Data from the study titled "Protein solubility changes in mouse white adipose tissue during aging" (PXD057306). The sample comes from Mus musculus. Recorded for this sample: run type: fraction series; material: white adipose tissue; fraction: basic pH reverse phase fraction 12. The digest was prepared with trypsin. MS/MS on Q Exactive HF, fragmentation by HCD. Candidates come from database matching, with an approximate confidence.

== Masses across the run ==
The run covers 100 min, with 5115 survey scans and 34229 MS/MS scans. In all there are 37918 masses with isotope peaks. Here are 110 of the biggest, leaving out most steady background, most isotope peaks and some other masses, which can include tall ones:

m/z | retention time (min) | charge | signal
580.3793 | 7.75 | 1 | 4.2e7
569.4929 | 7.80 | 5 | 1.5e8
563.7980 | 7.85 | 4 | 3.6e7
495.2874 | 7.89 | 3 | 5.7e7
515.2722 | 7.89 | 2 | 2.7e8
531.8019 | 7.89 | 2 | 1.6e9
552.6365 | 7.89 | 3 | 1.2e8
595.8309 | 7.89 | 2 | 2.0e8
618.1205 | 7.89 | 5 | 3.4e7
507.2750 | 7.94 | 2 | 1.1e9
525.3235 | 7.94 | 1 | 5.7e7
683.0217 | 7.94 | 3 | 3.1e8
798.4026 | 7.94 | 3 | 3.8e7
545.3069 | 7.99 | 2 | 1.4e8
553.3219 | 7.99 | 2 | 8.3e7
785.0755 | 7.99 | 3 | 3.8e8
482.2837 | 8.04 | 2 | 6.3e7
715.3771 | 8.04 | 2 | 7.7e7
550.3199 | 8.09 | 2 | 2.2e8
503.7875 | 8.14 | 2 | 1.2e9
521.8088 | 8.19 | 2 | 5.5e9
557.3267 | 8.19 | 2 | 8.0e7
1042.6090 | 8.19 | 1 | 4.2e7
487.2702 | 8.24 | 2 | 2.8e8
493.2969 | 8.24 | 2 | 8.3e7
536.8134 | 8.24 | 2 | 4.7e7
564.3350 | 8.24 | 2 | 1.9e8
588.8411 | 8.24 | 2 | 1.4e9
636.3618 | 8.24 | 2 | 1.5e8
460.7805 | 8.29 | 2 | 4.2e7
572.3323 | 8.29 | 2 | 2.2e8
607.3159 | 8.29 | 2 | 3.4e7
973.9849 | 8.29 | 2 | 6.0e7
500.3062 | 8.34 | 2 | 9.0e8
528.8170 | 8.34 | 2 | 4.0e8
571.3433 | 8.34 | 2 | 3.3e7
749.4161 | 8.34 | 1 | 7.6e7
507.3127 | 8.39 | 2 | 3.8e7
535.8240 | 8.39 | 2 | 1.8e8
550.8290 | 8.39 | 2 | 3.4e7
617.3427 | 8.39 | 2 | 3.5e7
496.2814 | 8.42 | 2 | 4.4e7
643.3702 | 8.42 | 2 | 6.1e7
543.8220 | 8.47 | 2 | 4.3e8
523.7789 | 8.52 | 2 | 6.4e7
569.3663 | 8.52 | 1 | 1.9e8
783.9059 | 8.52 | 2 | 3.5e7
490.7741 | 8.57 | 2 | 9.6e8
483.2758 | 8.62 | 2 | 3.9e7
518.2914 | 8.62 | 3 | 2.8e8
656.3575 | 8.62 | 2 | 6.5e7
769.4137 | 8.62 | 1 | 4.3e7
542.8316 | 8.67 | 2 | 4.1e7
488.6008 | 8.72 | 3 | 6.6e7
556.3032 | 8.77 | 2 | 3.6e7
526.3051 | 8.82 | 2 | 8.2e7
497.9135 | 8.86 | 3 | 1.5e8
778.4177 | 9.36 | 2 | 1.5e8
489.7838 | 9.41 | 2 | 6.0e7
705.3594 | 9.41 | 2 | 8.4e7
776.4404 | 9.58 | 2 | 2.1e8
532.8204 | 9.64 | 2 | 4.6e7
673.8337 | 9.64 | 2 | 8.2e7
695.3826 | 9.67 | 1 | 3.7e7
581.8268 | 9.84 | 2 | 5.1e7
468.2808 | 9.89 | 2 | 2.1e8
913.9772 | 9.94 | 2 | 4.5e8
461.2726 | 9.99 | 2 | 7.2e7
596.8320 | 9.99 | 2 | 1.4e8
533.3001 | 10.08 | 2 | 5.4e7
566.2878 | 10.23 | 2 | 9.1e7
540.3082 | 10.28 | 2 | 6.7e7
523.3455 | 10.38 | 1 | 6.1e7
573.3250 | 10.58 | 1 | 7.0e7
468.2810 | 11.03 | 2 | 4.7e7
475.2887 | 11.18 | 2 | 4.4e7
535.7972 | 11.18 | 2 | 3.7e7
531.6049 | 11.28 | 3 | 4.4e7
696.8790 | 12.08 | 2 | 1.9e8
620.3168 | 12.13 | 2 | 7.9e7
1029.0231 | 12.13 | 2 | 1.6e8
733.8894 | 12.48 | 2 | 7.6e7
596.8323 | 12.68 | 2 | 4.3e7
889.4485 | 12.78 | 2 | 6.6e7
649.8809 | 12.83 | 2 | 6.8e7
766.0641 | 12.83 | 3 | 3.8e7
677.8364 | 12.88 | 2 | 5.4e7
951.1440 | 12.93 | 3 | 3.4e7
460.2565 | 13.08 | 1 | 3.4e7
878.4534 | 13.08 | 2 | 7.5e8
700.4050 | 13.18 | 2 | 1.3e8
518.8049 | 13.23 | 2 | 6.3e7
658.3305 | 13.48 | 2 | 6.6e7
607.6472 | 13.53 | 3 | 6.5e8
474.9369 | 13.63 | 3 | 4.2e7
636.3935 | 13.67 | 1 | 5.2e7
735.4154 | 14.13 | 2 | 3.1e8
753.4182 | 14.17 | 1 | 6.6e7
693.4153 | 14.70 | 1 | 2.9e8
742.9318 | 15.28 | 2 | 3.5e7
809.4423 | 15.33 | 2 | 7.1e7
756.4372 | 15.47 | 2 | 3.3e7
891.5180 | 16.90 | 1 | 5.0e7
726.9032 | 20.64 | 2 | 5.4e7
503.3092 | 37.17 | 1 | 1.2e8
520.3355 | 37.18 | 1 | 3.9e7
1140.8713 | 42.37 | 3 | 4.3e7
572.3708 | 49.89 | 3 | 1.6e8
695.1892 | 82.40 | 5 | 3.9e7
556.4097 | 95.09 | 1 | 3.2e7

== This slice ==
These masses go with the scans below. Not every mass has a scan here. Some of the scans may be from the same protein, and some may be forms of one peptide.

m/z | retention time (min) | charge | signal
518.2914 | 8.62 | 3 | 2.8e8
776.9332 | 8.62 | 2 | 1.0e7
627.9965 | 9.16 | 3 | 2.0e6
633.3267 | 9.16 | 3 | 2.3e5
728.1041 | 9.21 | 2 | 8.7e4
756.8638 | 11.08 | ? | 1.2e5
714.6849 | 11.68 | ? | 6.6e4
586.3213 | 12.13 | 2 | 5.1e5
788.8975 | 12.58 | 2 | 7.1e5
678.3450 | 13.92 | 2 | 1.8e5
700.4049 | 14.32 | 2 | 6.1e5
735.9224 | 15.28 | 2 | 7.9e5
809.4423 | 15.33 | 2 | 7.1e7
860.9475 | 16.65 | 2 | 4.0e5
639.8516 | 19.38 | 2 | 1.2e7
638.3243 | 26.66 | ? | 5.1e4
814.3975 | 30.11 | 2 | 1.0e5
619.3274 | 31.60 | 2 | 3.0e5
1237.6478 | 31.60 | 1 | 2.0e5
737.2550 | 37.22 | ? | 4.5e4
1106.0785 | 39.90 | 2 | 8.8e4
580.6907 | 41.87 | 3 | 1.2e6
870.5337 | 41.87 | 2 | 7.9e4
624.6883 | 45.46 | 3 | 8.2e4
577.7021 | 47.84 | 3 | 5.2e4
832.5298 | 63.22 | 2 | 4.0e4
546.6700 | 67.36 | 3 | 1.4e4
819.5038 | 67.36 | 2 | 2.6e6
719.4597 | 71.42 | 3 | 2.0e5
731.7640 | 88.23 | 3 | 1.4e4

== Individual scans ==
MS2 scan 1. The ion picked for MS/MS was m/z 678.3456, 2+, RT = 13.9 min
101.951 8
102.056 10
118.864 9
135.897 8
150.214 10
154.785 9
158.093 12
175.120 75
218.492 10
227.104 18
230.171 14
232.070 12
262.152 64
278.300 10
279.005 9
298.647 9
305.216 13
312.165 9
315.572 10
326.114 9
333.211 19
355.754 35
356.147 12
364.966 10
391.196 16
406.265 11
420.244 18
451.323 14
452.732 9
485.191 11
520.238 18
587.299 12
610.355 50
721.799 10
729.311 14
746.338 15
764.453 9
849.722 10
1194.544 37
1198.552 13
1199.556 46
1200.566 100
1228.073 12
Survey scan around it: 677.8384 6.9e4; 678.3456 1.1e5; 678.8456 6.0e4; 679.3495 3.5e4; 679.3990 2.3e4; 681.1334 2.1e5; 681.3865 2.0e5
Likeliest peptide: [TMTpro]-TGFPEEESR
Certainty: 99%
Fragment annotation: 175.120 is y1 +R | 262.152 is y2 +S | 391.196 is y3 +E | 520.238 is y4 +E | 746.338 is y6 +PE | 406.265 is b1 +[TMTpro]-T | 610.355 is b3 +GF | 158.093 is y1-NH3 | 729.311 is y6-NH3 | 356.147 is internal PEE | 485.191 is internal PEEE | 102.056 is immonium E | 305.216 is tag ion

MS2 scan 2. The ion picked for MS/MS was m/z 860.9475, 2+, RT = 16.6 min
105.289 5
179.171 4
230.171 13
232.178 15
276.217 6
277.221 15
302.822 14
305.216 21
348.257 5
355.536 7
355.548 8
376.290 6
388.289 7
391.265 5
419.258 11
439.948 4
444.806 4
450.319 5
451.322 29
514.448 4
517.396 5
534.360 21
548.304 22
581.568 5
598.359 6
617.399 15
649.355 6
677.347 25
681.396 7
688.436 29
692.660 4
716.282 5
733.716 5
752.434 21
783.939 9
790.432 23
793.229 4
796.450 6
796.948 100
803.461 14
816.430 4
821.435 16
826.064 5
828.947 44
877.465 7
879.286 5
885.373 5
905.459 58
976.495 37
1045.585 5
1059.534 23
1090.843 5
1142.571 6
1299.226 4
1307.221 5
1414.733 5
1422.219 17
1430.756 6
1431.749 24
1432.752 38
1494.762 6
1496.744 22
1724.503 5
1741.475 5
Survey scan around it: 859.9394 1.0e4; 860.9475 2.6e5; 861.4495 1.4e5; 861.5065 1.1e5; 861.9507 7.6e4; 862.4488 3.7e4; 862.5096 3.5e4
Likeliest peptide: [TMTpro]-NEELDAM[Oxidation]M[Oxidation]K[TMTpro]
Certainty: 99%
Fragment annotation: 451.322 is y1 +K[TMTpro] | 598.359 is y2 +M[Oxidation] | 816.430 is y4 +AM[Oxidation] | 419.258 is b1 +[TMTpro]-N | 548.304 is b2 +E | 677.347 is b3 +E | 790.432 is b4 +L | 905.459 is b5 +D | 976.495 is b6 +A | 534.360 is y2-CH4SO | 681.396 is y3-CH4SO | 752.434 is y4-CH4SO | 1059.534 is b7-CH4SO | 391.265 is a1 | 649.355 is a3 | 877.465 is a5 | 828.947 is parent-CH4SO^2+ | 305.216 is tag ion

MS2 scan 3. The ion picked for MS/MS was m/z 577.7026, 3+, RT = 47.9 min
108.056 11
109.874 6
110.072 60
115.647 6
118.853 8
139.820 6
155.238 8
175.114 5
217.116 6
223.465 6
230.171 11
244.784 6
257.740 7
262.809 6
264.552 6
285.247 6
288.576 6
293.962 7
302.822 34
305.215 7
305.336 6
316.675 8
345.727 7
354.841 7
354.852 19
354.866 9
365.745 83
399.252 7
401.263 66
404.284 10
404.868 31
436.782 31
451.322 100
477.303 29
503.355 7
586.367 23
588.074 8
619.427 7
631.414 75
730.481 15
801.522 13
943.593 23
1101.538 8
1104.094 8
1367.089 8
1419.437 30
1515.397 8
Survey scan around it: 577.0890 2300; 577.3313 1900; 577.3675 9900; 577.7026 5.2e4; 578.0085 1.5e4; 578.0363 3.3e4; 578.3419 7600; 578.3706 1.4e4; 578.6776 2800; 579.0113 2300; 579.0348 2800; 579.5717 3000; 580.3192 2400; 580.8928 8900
Likeliest peptide: [TMTpro]-VVAGVATALGHK[TMTpro]
Certainty: 99%
Fragment annotation: 451.322 is y1 +K[TMTpro] | 404.284 is b1 +[TMTpro]-V | 503.355 is b2 +V | 631.414 is b4 +AG | 730.481 is b5 +V | 801.522 is b6 +A | 110.072 is immonium H | 305.215 is tag ion

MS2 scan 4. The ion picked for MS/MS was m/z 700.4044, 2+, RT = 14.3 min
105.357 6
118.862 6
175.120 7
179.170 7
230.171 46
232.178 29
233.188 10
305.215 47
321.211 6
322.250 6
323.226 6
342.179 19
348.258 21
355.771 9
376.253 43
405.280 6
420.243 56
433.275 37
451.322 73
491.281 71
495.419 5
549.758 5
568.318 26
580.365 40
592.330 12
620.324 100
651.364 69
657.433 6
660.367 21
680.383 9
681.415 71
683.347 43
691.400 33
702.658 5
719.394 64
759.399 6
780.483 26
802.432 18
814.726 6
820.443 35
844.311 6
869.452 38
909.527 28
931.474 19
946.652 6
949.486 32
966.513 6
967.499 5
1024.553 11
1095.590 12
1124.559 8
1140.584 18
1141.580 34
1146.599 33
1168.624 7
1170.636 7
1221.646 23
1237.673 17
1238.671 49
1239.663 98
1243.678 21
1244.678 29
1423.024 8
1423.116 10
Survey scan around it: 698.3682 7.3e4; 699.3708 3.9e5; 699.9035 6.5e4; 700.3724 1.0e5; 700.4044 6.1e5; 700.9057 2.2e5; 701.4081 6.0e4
Likeliest peptide: [TMTpro]-ADEVTEK[TMTpro]
Certainty: 99%
Fragment annotation: 451.322 is y1 +K[TMTpro] | 580.365 is y2 +E | 681.415 is y3 +T | 780.483 is y4 +V | 909.527 is y5 +E | 1024.553 is y6 +D | 376.253 is b1 +[TMTpro]-A | 491.281 is b2 +D | 620.324 is b3 +E | 719.394 is b4 +V | 820.443 is b5 +T | 949.486 is b6 +E | 802.432 is b5-H2O | 931.474 is b6-H2O | 348.258 is a1 | 592.330 is a3 | 691.400 is parent-H2O^2+ | 305.215 is tag ion

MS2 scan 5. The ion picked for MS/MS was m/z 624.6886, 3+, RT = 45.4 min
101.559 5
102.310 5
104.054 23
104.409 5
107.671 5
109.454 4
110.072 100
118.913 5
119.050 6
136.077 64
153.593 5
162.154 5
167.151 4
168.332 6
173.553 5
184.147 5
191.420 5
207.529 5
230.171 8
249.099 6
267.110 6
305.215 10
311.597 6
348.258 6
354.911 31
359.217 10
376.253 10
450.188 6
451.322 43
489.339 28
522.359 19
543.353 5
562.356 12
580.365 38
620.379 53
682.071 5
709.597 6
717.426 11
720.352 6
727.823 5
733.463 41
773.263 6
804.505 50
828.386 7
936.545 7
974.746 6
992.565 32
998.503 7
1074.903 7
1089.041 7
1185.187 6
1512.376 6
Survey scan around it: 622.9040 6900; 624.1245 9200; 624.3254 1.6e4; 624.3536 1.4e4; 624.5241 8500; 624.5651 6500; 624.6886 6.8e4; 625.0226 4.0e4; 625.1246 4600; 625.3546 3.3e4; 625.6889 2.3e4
Likeliest peptide: [TMTpro]-ALMLAMGYHEK[TMTpro]
Certainty: 99%
Fragment annotation: 451.322 is y1 +K[TMTpro] | 580.365 is y2 +E | 717.426 is y3 +H | 359.217 is y3^2+ | 376.253 is b1 +[TMTpro]-A | 489.339 is b2 +L | 620.379 is b3 +M | 733.463 is b4 +L | 804.505 is b5 +A | 992.565 is b7 +MG | 562.356 is y2-H2O | 348.258 is a1 | 249.099 is internal HE-H2O | 267.110 is internal HE | 104.054 is immonium M | 110.072 is immonium H | 136.077 is immonium Y | 305.215 is tag ion

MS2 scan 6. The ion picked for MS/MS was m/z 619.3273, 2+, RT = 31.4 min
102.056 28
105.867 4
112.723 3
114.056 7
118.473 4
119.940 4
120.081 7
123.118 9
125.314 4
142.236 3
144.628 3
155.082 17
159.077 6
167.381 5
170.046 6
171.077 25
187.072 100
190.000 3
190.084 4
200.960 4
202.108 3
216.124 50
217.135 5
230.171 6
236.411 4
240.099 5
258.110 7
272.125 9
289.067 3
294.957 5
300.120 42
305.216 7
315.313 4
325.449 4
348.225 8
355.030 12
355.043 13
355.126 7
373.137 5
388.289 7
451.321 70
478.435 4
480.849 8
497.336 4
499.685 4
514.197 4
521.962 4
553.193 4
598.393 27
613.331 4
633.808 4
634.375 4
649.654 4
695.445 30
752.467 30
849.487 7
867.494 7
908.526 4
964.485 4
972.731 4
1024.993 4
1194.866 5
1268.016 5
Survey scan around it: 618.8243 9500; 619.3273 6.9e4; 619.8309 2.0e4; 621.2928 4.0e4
Likeliest peptide: [Acetyl]-AGEADGPFK[TMTpro]
Certainty: 99%
Fragment annotation: 451.321 is y1 +K[TMTpro] | 598.393 is y2 +F | 695.445 is y3 +P | 752.467 is y4 +G | 867.494 is y5 +D | 114.056 is b1 +[Acetyl]-A | 171.077 is b2 +G | 300.120 is b3 +E | 849.487 is y5-H2O | 272.125 is a3 | 240.099 is internal GEA-H2O | 258.110 is internal GEA | 373.137 is internal GEAD | 102.056 is immonium E | 120.081 is immonium F | 305.216 is tag ion

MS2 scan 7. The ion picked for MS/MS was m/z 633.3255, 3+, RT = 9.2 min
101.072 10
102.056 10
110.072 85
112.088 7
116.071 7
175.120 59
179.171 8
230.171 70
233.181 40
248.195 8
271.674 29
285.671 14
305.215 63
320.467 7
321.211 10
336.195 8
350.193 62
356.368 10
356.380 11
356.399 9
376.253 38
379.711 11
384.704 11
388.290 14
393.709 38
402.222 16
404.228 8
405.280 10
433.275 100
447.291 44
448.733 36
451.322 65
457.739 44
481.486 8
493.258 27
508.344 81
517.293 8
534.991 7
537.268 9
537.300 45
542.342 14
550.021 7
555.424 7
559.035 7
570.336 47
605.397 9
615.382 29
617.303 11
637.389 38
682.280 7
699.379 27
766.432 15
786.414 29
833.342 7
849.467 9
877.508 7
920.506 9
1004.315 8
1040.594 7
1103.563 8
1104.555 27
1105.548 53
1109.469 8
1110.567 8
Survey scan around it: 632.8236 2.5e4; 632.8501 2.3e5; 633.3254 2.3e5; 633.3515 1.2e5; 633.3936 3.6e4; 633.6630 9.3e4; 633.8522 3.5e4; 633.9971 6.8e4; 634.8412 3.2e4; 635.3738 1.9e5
Likeliest peptide: [TMTpro]-QHESQAM[Oxidation]EEGK[TMTpro]
Certainty: 90%
Fragment annotation: 451.322 is y1 +K[TMTpro] | 508.344 is y2 +G | 637.389 is y3 +E | 766.432 is y4 +E | 433.275 is b1 +[TMTpro]-Q | 570.336 is b2 +H | 285.671 is b2^2+ | 699.379 is b3 +E | 350.193 is b3^2+ | 786.414 is b4 +S | 393.709 is b4^2+ | 457.739 is b5^2+ +Q | 493.258 is b6^2+ +A | 849.467 is y5-CH4SO | 920.506 is y6-CH4SO | 384.704 is b4-H2O^2+ | 448.733 is b5-H2O^2+ | 405.280 is a1 | 542.342 is a2 | 101.072 is immonium Q | 102.056 is immonium E | 110.072 is immonium H | 305.215 is tag ion

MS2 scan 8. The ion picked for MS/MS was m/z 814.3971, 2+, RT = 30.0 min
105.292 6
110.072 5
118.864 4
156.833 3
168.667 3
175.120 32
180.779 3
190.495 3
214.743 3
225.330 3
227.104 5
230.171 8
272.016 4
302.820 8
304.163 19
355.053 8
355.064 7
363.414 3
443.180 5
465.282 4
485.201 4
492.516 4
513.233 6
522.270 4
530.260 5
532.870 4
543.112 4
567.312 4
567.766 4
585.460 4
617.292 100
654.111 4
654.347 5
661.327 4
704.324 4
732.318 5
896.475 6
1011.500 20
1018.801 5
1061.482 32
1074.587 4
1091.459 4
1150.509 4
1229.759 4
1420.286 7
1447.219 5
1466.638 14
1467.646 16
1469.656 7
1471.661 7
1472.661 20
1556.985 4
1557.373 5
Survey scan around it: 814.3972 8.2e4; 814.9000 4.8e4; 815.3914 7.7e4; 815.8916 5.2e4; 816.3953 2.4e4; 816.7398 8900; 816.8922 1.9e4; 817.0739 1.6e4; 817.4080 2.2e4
Likeliest peptide: [TMTpro]-FDSLEDSPEER
Certainty: 99%
Fragment annotation: 175.120 is y1 +R | 304.163 is y2 +E | 530.260 is y4 +PE | 617.292 is y5 +S | 732.318 is y6 +D | 1061.482 is y9 +SLE | 567.312 is b2 +[TMTpro]-FD | 654.347 is b3 +S | 896.475 is b5 +LE | 1011.500 is b6 +D | 513.233 is y4-NH3 | 227.104 is internal PE | 443.180 is internal SPEE

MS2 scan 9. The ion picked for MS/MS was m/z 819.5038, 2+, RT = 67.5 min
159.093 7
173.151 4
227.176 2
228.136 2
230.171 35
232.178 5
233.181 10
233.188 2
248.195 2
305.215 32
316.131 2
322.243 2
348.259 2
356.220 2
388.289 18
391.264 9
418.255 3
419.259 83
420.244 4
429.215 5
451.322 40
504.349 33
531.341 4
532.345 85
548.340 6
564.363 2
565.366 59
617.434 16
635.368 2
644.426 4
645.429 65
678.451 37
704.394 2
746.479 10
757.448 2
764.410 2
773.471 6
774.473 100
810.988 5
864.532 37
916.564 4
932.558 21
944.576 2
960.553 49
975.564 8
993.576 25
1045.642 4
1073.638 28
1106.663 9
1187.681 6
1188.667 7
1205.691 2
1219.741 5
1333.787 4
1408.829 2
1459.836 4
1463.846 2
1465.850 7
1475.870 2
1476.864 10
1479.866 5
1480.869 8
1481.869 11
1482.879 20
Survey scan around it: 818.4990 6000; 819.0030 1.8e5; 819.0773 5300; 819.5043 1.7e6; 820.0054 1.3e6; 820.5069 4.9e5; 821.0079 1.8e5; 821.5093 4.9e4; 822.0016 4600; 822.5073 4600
Likeliest peptide: [TMTpro]-NLIEWLNK[TMTpro]
Certainty: 99%
Fragment annotation: 451.322 is y1 +K[TMTpro] | 565.366 is y2 +N | 678.451 is y3 +L | 864.532 is y4 +W | 993.576 is y5 +E | 1106.663 is y6 +I | 1219.741 is y7 +L | 419.259 is b1 +[TMTpro]-N | 532.345 is b2 +L | 645.429 is b3 +I | 774.473 is b4 +E | 960.553 is b5 +W | 1073.638 is b6 +L | 1187.681 is b7 +N | 548.340 is y2-NH3 | 975.564 is y5-H2O | 757.448 is b4-NH3 | 391.264 is a1 | 504.349 is a2 | 617.434 is a3 | 746.479 is a4 | 932.558 is a5 | 1045.642 is a6 | 810.988 is parent-NH3^2+ | 227.176 is internal LI | 228.136 is internal LN | 316.131 is internal EW | 356.220 is internal LIE | 429.215 is internal IEW | 159.093 is immonium W | 305.215 is tag ion

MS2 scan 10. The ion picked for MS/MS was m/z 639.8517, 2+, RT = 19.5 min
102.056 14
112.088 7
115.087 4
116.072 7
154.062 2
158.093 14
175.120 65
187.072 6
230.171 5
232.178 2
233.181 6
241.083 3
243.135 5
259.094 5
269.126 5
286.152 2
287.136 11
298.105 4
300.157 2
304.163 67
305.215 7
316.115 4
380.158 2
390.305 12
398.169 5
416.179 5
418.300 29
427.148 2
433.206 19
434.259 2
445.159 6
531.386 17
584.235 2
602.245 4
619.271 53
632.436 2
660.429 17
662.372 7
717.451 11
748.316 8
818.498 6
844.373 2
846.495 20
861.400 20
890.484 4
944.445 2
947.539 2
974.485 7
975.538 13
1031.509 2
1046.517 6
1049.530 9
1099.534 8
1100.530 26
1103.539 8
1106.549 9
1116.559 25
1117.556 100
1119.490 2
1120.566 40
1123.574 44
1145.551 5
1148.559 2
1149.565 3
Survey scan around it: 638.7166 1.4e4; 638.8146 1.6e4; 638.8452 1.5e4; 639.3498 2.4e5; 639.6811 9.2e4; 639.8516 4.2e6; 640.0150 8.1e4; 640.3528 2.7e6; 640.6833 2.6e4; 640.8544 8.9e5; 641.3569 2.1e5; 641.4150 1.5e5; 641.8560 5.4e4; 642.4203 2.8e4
Likeliest peptide: [TMTpro]-LLEGEEER
Certainty: 99%
Fragment annotation: 175.120 is y1 +R | 304.163 is y2 +E | 433.206 is y3 +E | 619.271 is y5 +GE | 748.316 is y6 +E | 861.400 is y7 +L | 418.300 is b1 +[TMTpro]-L | 531.386 is b2 +L | 660.429 is b3 +E | 717.451 is b4 +G | 846.495 is b5 +E | 975.538 is b6 +E | 158.093 is y1-NH3 | 286.152 is y2-H2O | 287.136 is y2-NH3 | 416.179 is y3-NH3 | 602.245 is y5-NH3 | 844.373 is y7-NH3 | 390.305 is a1 | 632.436 is a3 | 818.498 is a5 | 947.539 is a6 | 187.072 is internal EG | 241.083 is internal EE-H2O | 243.135 is internal LE | 259.094 is internal EE | 298.105 is internal EGE-H2O | 300.157 is internal LEG | 316.115 is internal EGE | 445.159 is internal EGEE | 102.056 is immonium E | 112.088 is immonium R-NH3 | 305.215 is tag ion

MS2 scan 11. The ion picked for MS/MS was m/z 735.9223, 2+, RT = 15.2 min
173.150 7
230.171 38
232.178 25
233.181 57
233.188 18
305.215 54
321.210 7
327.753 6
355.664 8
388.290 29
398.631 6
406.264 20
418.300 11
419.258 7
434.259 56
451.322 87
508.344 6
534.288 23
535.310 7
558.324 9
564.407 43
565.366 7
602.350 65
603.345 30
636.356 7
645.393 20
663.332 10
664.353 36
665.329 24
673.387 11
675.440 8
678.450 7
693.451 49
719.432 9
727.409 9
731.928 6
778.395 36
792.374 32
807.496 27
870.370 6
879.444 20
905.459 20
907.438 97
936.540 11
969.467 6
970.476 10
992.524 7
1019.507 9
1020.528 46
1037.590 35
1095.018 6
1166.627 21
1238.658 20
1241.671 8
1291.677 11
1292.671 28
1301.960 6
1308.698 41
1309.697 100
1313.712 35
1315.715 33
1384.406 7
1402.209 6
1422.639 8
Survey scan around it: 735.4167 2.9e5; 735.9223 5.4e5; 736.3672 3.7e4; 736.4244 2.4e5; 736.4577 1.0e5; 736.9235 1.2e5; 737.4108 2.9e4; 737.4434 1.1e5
Likeliest peptide: [TMTpro]-ETENELK[TMTpro]
Certainty: 98%
Fragment annotation: 451.322 is y1 +K[TMTpro] | 564.407 is y2 +L | 693.451 is y3 +E | 807.496 is y4 +N | 936.540 is y5 +E | 1037.590 is y6 +T | 434.259 is b1 +[TMTpro]-E | 535.310 is b2 +T | 664.353 is b3 +E | 778.395 is b4 +N | 907.438 is b5 +E | 1020.528 is b6 +L | 675.440 is y3-H2O | 406.264 is a1 | 636.356 is a3 | 879.444 is a5 | 992.524 is a6 | 727.409 is parent-NH3^2+ | 305.215 is tag ion
Likely co-fragmented peptide: [TMTpro]-NDEELNK[TMTpro], charge 2, m/z 735.41; its peaks: 534.288 is b2 | 565.366 is y2 | 663.332 is b3 | 678.450 is y3 | 792.374 is b4 | 905.459 is b5 | 1019.507 is b6

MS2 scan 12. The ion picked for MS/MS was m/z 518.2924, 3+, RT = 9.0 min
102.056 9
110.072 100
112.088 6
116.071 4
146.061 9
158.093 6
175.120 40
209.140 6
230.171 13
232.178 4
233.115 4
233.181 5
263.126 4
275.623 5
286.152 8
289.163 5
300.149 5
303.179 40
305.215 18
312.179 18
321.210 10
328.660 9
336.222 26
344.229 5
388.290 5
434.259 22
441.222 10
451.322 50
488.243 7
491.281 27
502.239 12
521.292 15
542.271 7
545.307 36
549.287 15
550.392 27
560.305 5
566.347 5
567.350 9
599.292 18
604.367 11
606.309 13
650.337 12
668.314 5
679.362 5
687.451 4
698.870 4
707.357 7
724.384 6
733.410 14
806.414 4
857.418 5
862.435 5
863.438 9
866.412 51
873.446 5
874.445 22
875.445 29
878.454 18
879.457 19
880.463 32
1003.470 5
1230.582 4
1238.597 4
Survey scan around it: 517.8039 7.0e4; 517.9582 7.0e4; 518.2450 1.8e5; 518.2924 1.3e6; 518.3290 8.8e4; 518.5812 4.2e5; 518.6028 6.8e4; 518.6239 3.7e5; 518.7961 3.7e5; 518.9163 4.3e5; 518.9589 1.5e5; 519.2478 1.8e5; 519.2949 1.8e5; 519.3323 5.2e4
Likeliest peptide: [TMTpro]-ESETDHVK[TMTpro]
Certainty: 99%
Fragment annotation: 451.322 is y1 +K[TMTpro] | 550.392 is y2 +V | 687.451 is y3 +H | 344.229 is y3^2+ | 560.305 is y7^2+ | 434.259 is b1 +[TMTpro]-E | 521.292 is b2 +S | 650.337 is b3 +E | 866.412 is b5 +TD | 1003.470 is b6 +H | 502.239 is b6^2+ | 102.056 is immonium E | 110.072 is immonium H | 305.215 is tag ion

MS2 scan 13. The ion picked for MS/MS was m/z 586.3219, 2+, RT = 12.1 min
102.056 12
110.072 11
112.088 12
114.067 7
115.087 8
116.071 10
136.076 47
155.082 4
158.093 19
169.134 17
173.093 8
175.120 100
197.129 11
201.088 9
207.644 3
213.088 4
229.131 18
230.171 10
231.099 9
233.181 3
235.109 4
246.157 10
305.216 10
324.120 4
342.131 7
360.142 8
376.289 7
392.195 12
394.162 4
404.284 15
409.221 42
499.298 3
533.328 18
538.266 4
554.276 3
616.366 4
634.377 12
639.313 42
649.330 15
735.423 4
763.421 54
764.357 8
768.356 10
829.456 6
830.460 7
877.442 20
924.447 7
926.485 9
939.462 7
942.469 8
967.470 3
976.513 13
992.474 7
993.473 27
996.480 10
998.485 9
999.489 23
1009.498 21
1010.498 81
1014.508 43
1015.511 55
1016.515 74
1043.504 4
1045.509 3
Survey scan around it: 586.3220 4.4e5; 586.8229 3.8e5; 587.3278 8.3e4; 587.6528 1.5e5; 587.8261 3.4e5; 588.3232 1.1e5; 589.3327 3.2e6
Likeliest peptide: [TMTpro]-VETEYAR
Certainty: 99%
Fragment annotation: 175.120 is y1 +R | 246.157 is y2 +A | 409.221 is y3 +Y | 538.266 is y4 +E | 639.313 is y5 +T | 768.356 is y6 +E | 404.284 is b1 +[TMTpro]-V | 533.328 is b2 +E | 634.377 is b3 +T | 763.421 is b4 +E | 926.485 is b5 +Y | 158.093 is y1-NH3 | 229.131 is y2-NH3 | 392.195 is y3-NH3 | 616.366 is b3-H2O | 376.289 is a1 | 735.423 is a4 | 342.131 is internal ETE-H2O | 360.142 is internal ETE | 394.162 is internal TEY | 102.056 is immonium E | 112.088 is immonium R-NH3 | 136.076 is immonium Y | 305.216 is tag ion

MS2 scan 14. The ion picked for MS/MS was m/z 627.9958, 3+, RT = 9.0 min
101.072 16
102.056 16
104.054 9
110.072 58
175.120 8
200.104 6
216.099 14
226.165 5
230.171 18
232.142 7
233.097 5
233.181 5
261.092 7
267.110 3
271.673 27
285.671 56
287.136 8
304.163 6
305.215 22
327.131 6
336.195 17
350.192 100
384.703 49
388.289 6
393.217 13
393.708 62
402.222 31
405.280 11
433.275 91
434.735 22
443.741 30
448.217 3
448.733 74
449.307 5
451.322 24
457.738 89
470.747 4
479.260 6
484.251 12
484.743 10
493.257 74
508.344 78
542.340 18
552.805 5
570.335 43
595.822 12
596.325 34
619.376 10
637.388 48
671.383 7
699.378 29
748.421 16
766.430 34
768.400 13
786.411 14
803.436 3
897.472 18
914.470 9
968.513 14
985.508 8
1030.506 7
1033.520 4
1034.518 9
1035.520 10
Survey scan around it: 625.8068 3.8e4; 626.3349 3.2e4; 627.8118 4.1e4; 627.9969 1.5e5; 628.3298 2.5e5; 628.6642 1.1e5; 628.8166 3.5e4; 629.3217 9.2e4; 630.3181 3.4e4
Compared with scan 7, the neutral mass is about 15.99 Da lighter. Shared peaks include that scan's b4, b4^2+, b5^2+, b6^2+, y1, y2, y3 and y4.
Likeliest peptide: [TMTpro]-QHESQAMEEGK[TMTpro]
Certainty: 99%
Fragment annotation: 451.322 is y1 +K[TMTpro] | 226.165 is y1^2+ | 508.344 is y2 +G | 637.388 is y3 +E | 766.430 is y4 +E | 897.472 is y5 +M | 968.513 is y6 +A | 433.275 is b1 +[TMTpro]-Q | 570.335 is b2 +H | 285.671 is b2^2+ | 699.378 is b3 +E | 350.192 is b3^2+ | 786.411 is b4 +S | 393.708 is b4^2+ | 914.470 is b5 +Q | 457.738 is b5^2+ | 985.508 is b6 +A | 493.257 is b6^2+ | 619.376 is y3-H2O | 748.421 is y4-H2O | 768.400 is b4-H2O | 384.703 is b4-H2O^2+ | 448.733 is b5-H2O^2+ | 484.251 is b6-H2O^2+ | 484.743 is b6-NH3^2+ | 405.280 is a1 | 542.340 is a2 | 671.383 is a3 | 200.104 is internal QA | 216.099 is internal SQ | 233.097 is internal ME-CO | 261.092 is internal ME | 267.110 is internal HE | 287.136 is internal SQA | 101.072 is immonium Q | 102.056 is immonium E | 104.054 is immonium M | 110.072 is immonium H | 305.215 is tag ion

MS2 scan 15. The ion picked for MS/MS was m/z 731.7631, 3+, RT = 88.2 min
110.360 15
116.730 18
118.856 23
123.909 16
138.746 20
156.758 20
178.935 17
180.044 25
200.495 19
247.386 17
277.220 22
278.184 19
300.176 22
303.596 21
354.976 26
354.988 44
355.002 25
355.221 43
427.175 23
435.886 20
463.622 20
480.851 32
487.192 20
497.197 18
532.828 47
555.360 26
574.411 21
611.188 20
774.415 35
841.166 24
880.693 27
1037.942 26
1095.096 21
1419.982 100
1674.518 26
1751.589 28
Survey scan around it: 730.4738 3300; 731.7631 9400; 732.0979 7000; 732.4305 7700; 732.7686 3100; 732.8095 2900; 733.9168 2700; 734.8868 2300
Likeliest peptide: [TMTpro]-LHPGLLELLEPYLEPR
Certainty: 90%
Fragment annotation: 774.415 is y6 | 555.360 is b2 +[TMTpro]-LH | 278.184 is b2^2+ | 355.221 is b4^2+ +PG | 532.828 is b7^2+ +LLE

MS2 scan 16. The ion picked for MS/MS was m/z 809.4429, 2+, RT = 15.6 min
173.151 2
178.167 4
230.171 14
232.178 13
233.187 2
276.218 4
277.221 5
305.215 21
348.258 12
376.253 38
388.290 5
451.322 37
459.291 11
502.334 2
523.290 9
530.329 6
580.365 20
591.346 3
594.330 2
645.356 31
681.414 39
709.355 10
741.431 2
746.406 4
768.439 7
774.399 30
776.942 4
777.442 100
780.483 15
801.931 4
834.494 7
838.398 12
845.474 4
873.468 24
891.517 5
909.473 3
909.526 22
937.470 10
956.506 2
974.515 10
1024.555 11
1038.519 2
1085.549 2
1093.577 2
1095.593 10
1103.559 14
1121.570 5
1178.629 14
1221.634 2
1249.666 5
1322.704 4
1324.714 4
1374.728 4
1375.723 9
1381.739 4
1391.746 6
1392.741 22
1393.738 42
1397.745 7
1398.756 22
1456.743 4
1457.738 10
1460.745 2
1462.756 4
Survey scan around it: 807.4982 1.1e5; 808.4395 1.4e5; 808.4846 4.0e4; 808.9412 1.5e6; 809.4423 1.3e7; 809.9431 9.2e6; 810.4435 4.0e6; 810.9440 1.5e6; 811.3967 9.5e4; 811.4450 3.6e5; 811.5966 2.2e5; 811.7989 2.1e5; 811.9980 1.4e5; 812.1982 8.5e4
Compared with scan 4, this peptide measures about 218.08 Da heavier. The peaks in common include scan 4's b1, y1, y2, y3, y4, y5 and y6. Moved by the same mass: scan 4's b2 to 709.355 (b4 here), b3 to 838.398 (b5 here), b4 to 937.470 (b6 here), b5 to 1038.519 (b7 here).
Likeliest peptide: [TMTpro]-AM[Oxidation]ADEVTEK[TMTpro]
Certainty: 99%
Fragment annotation: 451.322 is y1 +K[TMTpro] | 580.365 is y2 +E | 681.414 is y3 +T | 780.483 is y4 +V | 909.526 is y5 +E | 1024.555 is y6 +D | 1095.593 is y7 +A | 376.253 is b1 +[TMTpro]-A | 523.290 is b2 +M[Oxidation] | 594.330 is b3 +A | 709.355 is b4 +D | 838.398 is b5 +E | 937.470 is b6 +V | 1038.519 is b7 +T | 891.517 is y5-H2O | 1178.629 is y8-CH4SO | 459.291 is b2-CH4SO | 530.329 is b3-CH4SO | 645.356 is b4-CH4SO | 774.399 is b5-CH4SO | 873.468 is b6-CH4SO | 974.515 is b7-CH4SO | 1103.559 is b8-CH4SO | 348.258 is a1 | 909.473 is a6 | 777.442 is parent-CH4SO^2+ | 305.215 is tag ion

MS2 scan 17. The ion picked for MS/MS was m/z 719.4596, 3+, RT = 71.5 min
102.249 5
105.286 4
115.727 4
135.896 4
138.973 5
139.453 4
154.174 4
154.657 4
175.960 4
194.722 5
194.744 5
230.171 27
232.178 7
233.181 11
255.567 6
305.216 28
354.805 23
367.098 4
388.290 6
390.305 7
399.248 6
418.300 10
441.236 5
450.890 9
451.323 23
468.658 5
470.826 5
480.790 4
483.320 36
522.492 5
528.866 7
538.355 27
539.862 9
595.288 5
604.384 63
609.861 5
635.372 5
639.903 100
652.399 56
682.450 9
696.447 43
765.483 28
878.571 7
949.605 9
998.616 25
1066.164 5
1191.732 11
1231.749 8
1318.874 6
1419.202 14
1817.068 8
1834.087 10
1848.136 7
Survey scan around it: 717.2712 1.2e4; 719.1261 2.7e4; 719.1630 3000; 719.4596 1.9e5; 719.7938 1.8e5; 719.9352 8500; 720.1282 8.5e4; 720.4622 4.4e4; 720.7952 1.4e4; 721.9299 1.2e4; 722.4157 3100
Likeliest peptide: [TMTpro]-LK[TMTpro]DLEALLNSK[TMTpro]
Certainty: 99%
Fragment annotation: 451.323 is y1 +K[TMTpro] | 538.355 is y2 +S | 652.399 is y3 +N | 765.483 is y4 +L | 878.571 is y5 +L | 949.605 is y6 +A | 1191.732 is y8 +LE | 418.300 is b1 +[TMTpro]-L | 483.320 is b3^2+ +K[TMTpro]D | 539.862 is b4^2+ +L | 604.384 is b5^2+ +E | 639.903 is b6^2+ +A | 696.447 is b7^2+ +L | 635.372 is y3-NH3 | 390.305 is a1 | 305.216 is tag ion

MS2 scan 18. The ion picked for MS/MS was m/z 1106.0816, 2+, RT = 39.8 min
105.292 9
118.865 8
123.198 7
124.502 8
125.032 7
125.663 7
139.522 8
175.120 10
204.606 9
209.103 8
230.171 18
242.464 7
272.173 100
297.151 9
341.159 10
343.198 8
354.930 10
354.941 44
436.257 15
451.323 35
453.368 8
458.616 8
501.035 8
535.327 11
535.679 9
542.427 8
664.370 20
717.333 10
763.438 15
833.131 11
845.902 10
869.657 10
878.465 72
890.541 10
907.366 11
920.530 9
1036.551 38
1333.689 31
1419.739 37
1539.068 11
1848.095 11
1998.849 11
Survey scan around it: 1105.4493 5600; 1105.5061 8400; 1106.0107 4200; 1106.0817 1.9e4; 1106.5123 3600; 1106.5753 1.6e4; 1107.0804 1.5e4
Likeliest peptide: [TMTpro]-MVEVDPEAPTEEEK[TMTpro]
Certainty: 99%
Fragment annotation: 451.323 is y1 +K[TMTpro] | 1036.551 is y6 | 1333.689 is y9 +PEA | 436.257 is b1 +[TMTpro]-M | 535.327 is b2 +V | 664.370 is b3 +E | 763.438 is b4 +V | 878.465 is b5 +D

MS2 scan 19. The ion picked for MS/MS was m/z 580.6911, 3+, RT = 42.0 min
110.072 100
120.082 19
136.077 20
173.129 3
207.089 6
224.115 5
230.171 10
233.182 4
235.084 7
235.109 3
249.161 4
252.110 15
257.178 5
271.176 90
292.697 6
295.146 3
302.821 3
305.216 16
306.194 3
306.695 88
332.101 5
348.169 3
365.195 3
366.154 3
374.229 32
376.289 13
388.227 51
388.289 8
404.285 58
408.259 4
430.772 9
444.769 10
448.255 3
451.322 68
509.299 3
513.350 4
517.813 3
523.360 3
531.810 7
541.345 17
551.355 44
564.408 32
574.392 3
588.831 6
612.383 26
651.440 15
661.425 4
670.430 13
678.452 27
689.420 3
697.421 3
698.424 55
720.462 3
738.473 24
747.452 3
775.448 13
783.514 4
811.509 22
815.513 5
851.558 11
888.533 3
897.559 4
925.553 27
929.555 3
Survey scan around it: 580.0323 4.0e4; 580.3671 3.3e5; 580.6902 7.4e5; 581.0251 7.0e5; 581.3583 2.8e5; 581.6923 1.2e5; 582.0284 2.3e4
Likeliest peptide: [TMTpro]-VFFINHNIK[TMTpro]
Certainty: 99%
Fragment annotation: 451.322 is y1 +K[TMTpro] | 564.408 is y2 +I | 678.452 is y3 +N | 815.513 is y4 +H | 408.259 is y4^2+ | 929.555 is y5 +N | 404.285 is b1 +[TMTpro]-V | 551.355 is b2 +F | 698.424 is b3 +F | 811.509 is b4 +I | 925.553 is b5 +N | 531.810 is b6^2+ +H | 588.831 is b7^2+ +N | 661.425 is y3-NH3 | 376.289 is a1 | 523.360 is a2 | 670.430 is a3 | 783.514 is a4 | 897.559 is a5 | 224.115 is internal NH-CO | 252.110 is internal NH | 295.146 is internal FF | 365.195 is internal INH | 366.154 is internal NHN | 110.072 is immonium H | 120.082 is immonium F | 305.216 is tag ion

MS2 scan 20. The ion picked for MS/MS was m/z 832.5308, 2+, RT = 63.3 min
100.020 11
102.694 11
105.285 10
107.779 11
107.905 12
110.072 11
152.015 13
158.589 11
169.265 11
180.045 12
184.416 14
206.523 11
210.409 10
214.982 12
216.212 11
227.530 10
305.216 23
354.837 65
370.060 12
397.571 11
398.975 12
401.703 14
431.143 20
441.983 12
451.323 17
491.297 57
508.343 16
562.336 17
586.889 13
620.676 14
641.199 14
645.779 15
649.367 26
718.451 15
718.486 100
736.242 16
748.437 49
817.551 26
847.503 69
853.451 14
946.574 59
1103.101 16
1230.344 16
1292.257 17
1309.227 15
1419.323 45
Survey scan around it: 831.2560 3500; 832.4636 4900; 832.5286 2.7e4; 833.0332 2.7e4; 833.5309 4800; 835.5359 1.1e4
Likeliest peptide: [TMTpro]-WASVVVPLGK[TMTpro]
Certainty: 99%
Fragment annotation: 451.323 is y1 +K[TMTpro] | 508.343 is y2 +G | 718.486 is y4 +PL | 817.551 is y5 +V | 491.297 is b1 +[TMTpro]-W | 562.336 is b2 +A | 649.367 is b3 +S | 748.437 is b4 +V | 847.503 is b5 +V | 946.574 is b6 +V | 305.216 is tag ion

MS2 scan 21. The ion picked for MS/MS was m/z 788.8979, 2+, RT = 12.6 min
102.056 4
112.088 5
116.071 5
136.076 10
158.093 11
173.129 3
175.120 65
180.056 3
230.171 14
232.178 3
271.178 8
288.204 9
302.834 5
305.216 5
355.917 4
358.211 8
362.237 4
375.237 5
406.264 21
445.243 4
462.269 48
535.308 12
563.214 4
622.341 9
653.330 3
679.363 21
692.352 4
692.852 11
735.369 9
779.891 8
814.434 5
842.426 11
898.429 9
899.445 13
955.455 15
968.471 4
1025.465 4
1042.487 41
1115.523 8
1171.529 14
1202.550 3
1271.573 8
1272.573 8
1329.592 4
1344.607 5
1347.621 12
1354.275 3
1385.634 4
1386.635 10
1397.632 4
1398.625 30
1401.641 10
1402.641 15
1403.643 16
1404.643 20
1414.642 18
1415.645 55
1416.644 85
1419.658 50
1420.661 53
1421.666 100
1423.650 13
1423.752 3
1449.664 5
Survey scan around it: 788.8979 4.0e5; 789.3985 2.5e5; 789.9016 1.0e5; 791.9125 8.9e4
Likeliest peptide: [TMTpro]-TESGYGSESSLR
Certainty: 99%
Fragment annotation: 175.120 is y1 +R | 288.204 is y2 +L | 375.237 is y3 +S | 462.269 is y4 +S | 735.369 is y7 +GSE | 898.429 is y8 +Y | 955.455 is y9 +G | 1042.487 is y10 +S | 1171.529 is y11 +E | 406.264 is b1 +[TMTpro]-T | 535.308 is b2 +E | 622.341 is b3 +S | 679.363 is b4 +G | 842.426 is b5 +Y | 899.445 is b6 +G | 1115.523 is b8 +SE | 1202.550 is b9 +S | 158.093 is y1-NH3 | 271.178 is y2-NH3 | 358.211 is y3-NH3 | 445.243 is y4-NH3 | 1025.465 is y10-NH3 | 968.471 is b7-H2O | 1271.573 is b10-H2O | 814.434 is a5 | 779.891 is parent-H2O^2+ | 102.056 is immonium E | 112.088 is immonium R-NH3 | 136.076 is immonium Y | 305.216 is tag ion | 1272.573 is b10-H2O iso1

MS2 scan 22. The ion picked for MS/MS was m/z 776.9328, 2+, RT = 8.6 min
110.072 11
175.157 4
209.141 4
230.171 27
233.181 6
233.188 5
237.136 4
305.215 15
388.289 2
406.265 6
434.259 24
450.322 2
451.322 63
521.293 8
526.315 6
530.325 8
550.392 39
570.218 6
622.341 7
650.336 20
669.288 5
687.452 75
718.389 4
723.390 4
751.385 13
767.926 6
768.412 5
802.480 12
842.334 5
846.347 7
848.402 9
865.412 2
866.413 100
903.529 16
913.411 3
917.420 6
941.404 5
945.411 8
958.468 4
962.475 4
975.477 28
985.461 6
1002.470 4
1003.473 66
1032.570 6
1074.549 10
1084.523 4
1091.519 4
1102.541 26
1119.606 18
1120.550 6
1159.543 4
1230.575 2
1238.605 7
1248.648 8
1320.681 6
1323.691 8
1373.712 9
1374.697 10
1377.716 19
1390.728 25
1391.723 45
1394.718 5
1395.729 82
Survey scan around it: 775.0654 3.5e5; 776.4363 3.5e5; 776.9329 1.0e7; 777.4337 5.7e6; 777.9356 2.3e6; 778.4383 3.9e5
The same neutral mass as scan 12, at another charge and at about the same time. Recurring here: scan 12's b1, b2, b3, b5, b6, y1, y2 and y3.
Likeliest peptide: [TMTpro]-ESETDHVK[TMTpro]
Certainty: 99%
Fragment annotation: 451.322 is y1 +K[TMTpro] | 550.392 is y2 +V | 687.452 is y3 +H | 802.480 is y4 +D | 903.529 is y5 +T | 1032.570 is y6 +E | 1119.606 is y7 +S | 434.259 is b1 +[TMTpro]-E | 521.293 is b2 +S | 650.336 is b3 +E | 751.385 is b4 +T | 866.413 is b5 +D | 1003.473 is b6 +H | 1102.541 is b7 +V | 848.402 is b5-H2O | 985.461 is b6-H2O | 1084.523 is b7-H2O | 406.265 is a1 | 622.341 is a3 | 723.390 is a4 | 975.477 is a6 | 1074.549 is a7 | 767.926 is parent-H2O^2+ | 768.412 is parent-NH3^2+ | 209.141 is internal HV-CO | 237.136 is internal HV | 110.072 is immonium H | 305.215 is tag ion

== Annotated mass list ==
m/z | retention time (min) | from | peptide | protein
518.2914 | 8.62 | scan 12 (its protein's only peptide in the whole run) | [TMTpro]-ESETDHVK[TMTpro] | Apcs (rests on one peptide)
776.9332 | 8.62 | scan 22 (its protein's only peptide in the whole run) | [TMTpro]-ESETDHVK[TMTpro] | Apcs (rests on one peptide)
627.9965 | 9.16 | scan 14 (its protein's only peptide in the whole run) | [TMTpro]-QHESQAMEEGK[TMTpro] | Fkbp5 (rests on one peptide)
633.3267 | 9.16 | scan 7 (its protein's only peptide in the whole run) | [TMTpro]-QHESQAM[Oxidation]EEGK[TMTpro] | Fkbp5 (rests on one peptide)
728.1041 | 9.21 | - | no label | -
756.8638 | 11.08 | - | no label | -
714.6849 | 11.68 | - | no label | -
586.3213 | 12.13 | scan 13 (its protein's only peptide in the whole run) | [TMTpro]-VETEYAR | Tead3 (or a close relative) (rests on one peptide)
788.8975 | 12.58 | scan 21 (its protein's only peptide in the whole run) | [TMTpro]-TESGYGSESSLR | Cert1 (rests on one peptide)
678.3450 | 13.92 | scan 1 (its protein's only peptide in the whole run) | [TMTpro]-TGFPEEESR | Mia3 (rests on one peptide)
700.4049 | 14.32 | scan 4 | [TMTpro]-ADEVTEK[TMTpro] | Cav1
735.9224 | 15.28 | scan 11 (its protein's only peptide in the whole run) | [TMTpro]-ETENELK[TMTpro] | Cd48 (rests on one peptide)
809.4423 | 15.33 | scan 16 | [TMTpro]-AM[Oxidation]ADEVTEK[TMTpro] | Cav1
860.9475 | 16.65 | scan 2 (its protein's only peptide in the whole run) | [TMTpro]-NEELDAM[Oxidation]M[Oxidation]K[TMTpro] | Myl11 (rests on one peptide)
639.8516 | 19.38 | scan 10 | [TMTpro]-LLEGEEER | Lmna (or a close relative)
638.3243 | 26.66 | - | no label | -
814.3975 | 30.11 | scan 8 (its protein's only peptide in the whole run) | [TMTpro]-FDSLEDSPEER | Sdhaf4 (rests on one peptide)
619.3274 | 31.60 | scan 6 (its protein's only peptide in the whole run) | [Acetyl]-AGEADGPFK[TMTpro] | Mpdu1 (rests on one peptide)
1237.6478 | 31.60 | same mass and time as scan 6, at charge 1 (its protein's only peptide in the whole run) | [Acetyl]-AGEADGPFK[TMTpro] | Mpdu1 (rests on one peptide)
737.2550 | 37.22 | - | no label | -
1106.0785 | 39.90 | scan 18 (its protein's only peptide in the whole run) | [TMTpro]-MVEVDPEAPTEEEK[TMTpro] | Itpkb (rests on one peptide)
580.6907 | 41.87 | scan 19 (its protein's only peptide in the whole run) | [TMTpro]-VFFINHNIK[TMTpro] | Nedd4 (rests on one peptide)
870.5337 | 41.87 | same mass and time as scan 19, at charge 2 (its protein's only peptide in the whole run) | [TMTpro]-VFFINHNIK[TMTpro] | Nedd4 (rests on one peptide)
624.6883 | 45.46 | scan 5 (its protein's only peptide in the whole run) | [TMTpro]-ALMLAMGYHEK[TMTpro] | Nub1 (rests on one peptide)
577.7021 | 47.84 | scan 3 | [TMTpro]-VVAGVATALGHK[TMTpro] | a variant or close relative of Hbb-bs
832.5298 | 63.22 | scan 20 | [TMTpro]-WASVVVPLGK[TMTpro] | H2-Q10 (or a close relative)
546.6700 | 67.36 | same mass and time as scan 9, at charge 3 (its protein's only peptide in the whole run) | [TMTpro]-NLIEWLNK[TMTpro] | Cmbl (rests on one peptide)
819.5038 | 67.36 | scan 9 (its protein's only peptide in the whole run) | [TMTpro]-NLIEWLNK[TMTpro] | Cmbl (rests on one peptide)
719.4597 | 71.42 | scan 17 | [TMTpro]-LK[TMTpro]DLEALLNSK[TMTpro] | Lmna
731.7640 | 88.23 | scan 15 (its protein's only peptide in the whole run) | [TMTpro]-LHPGLLELLEPYLEPR | Tor3a (rests on one peptide)

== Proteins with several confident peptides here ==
- Scans 4 and 16: 2 peptides of Caveolin-1 (Cav1, P49817). These scans cover residues 31-39 of its 178 residues.
- Scans 10 and 17: 2 peptides of Prelamin-A/C (Lmna, P48678). These scans cover residues 134-144 and 379-386 of its 665 residues. 1 of the peptides could also come from a close relative.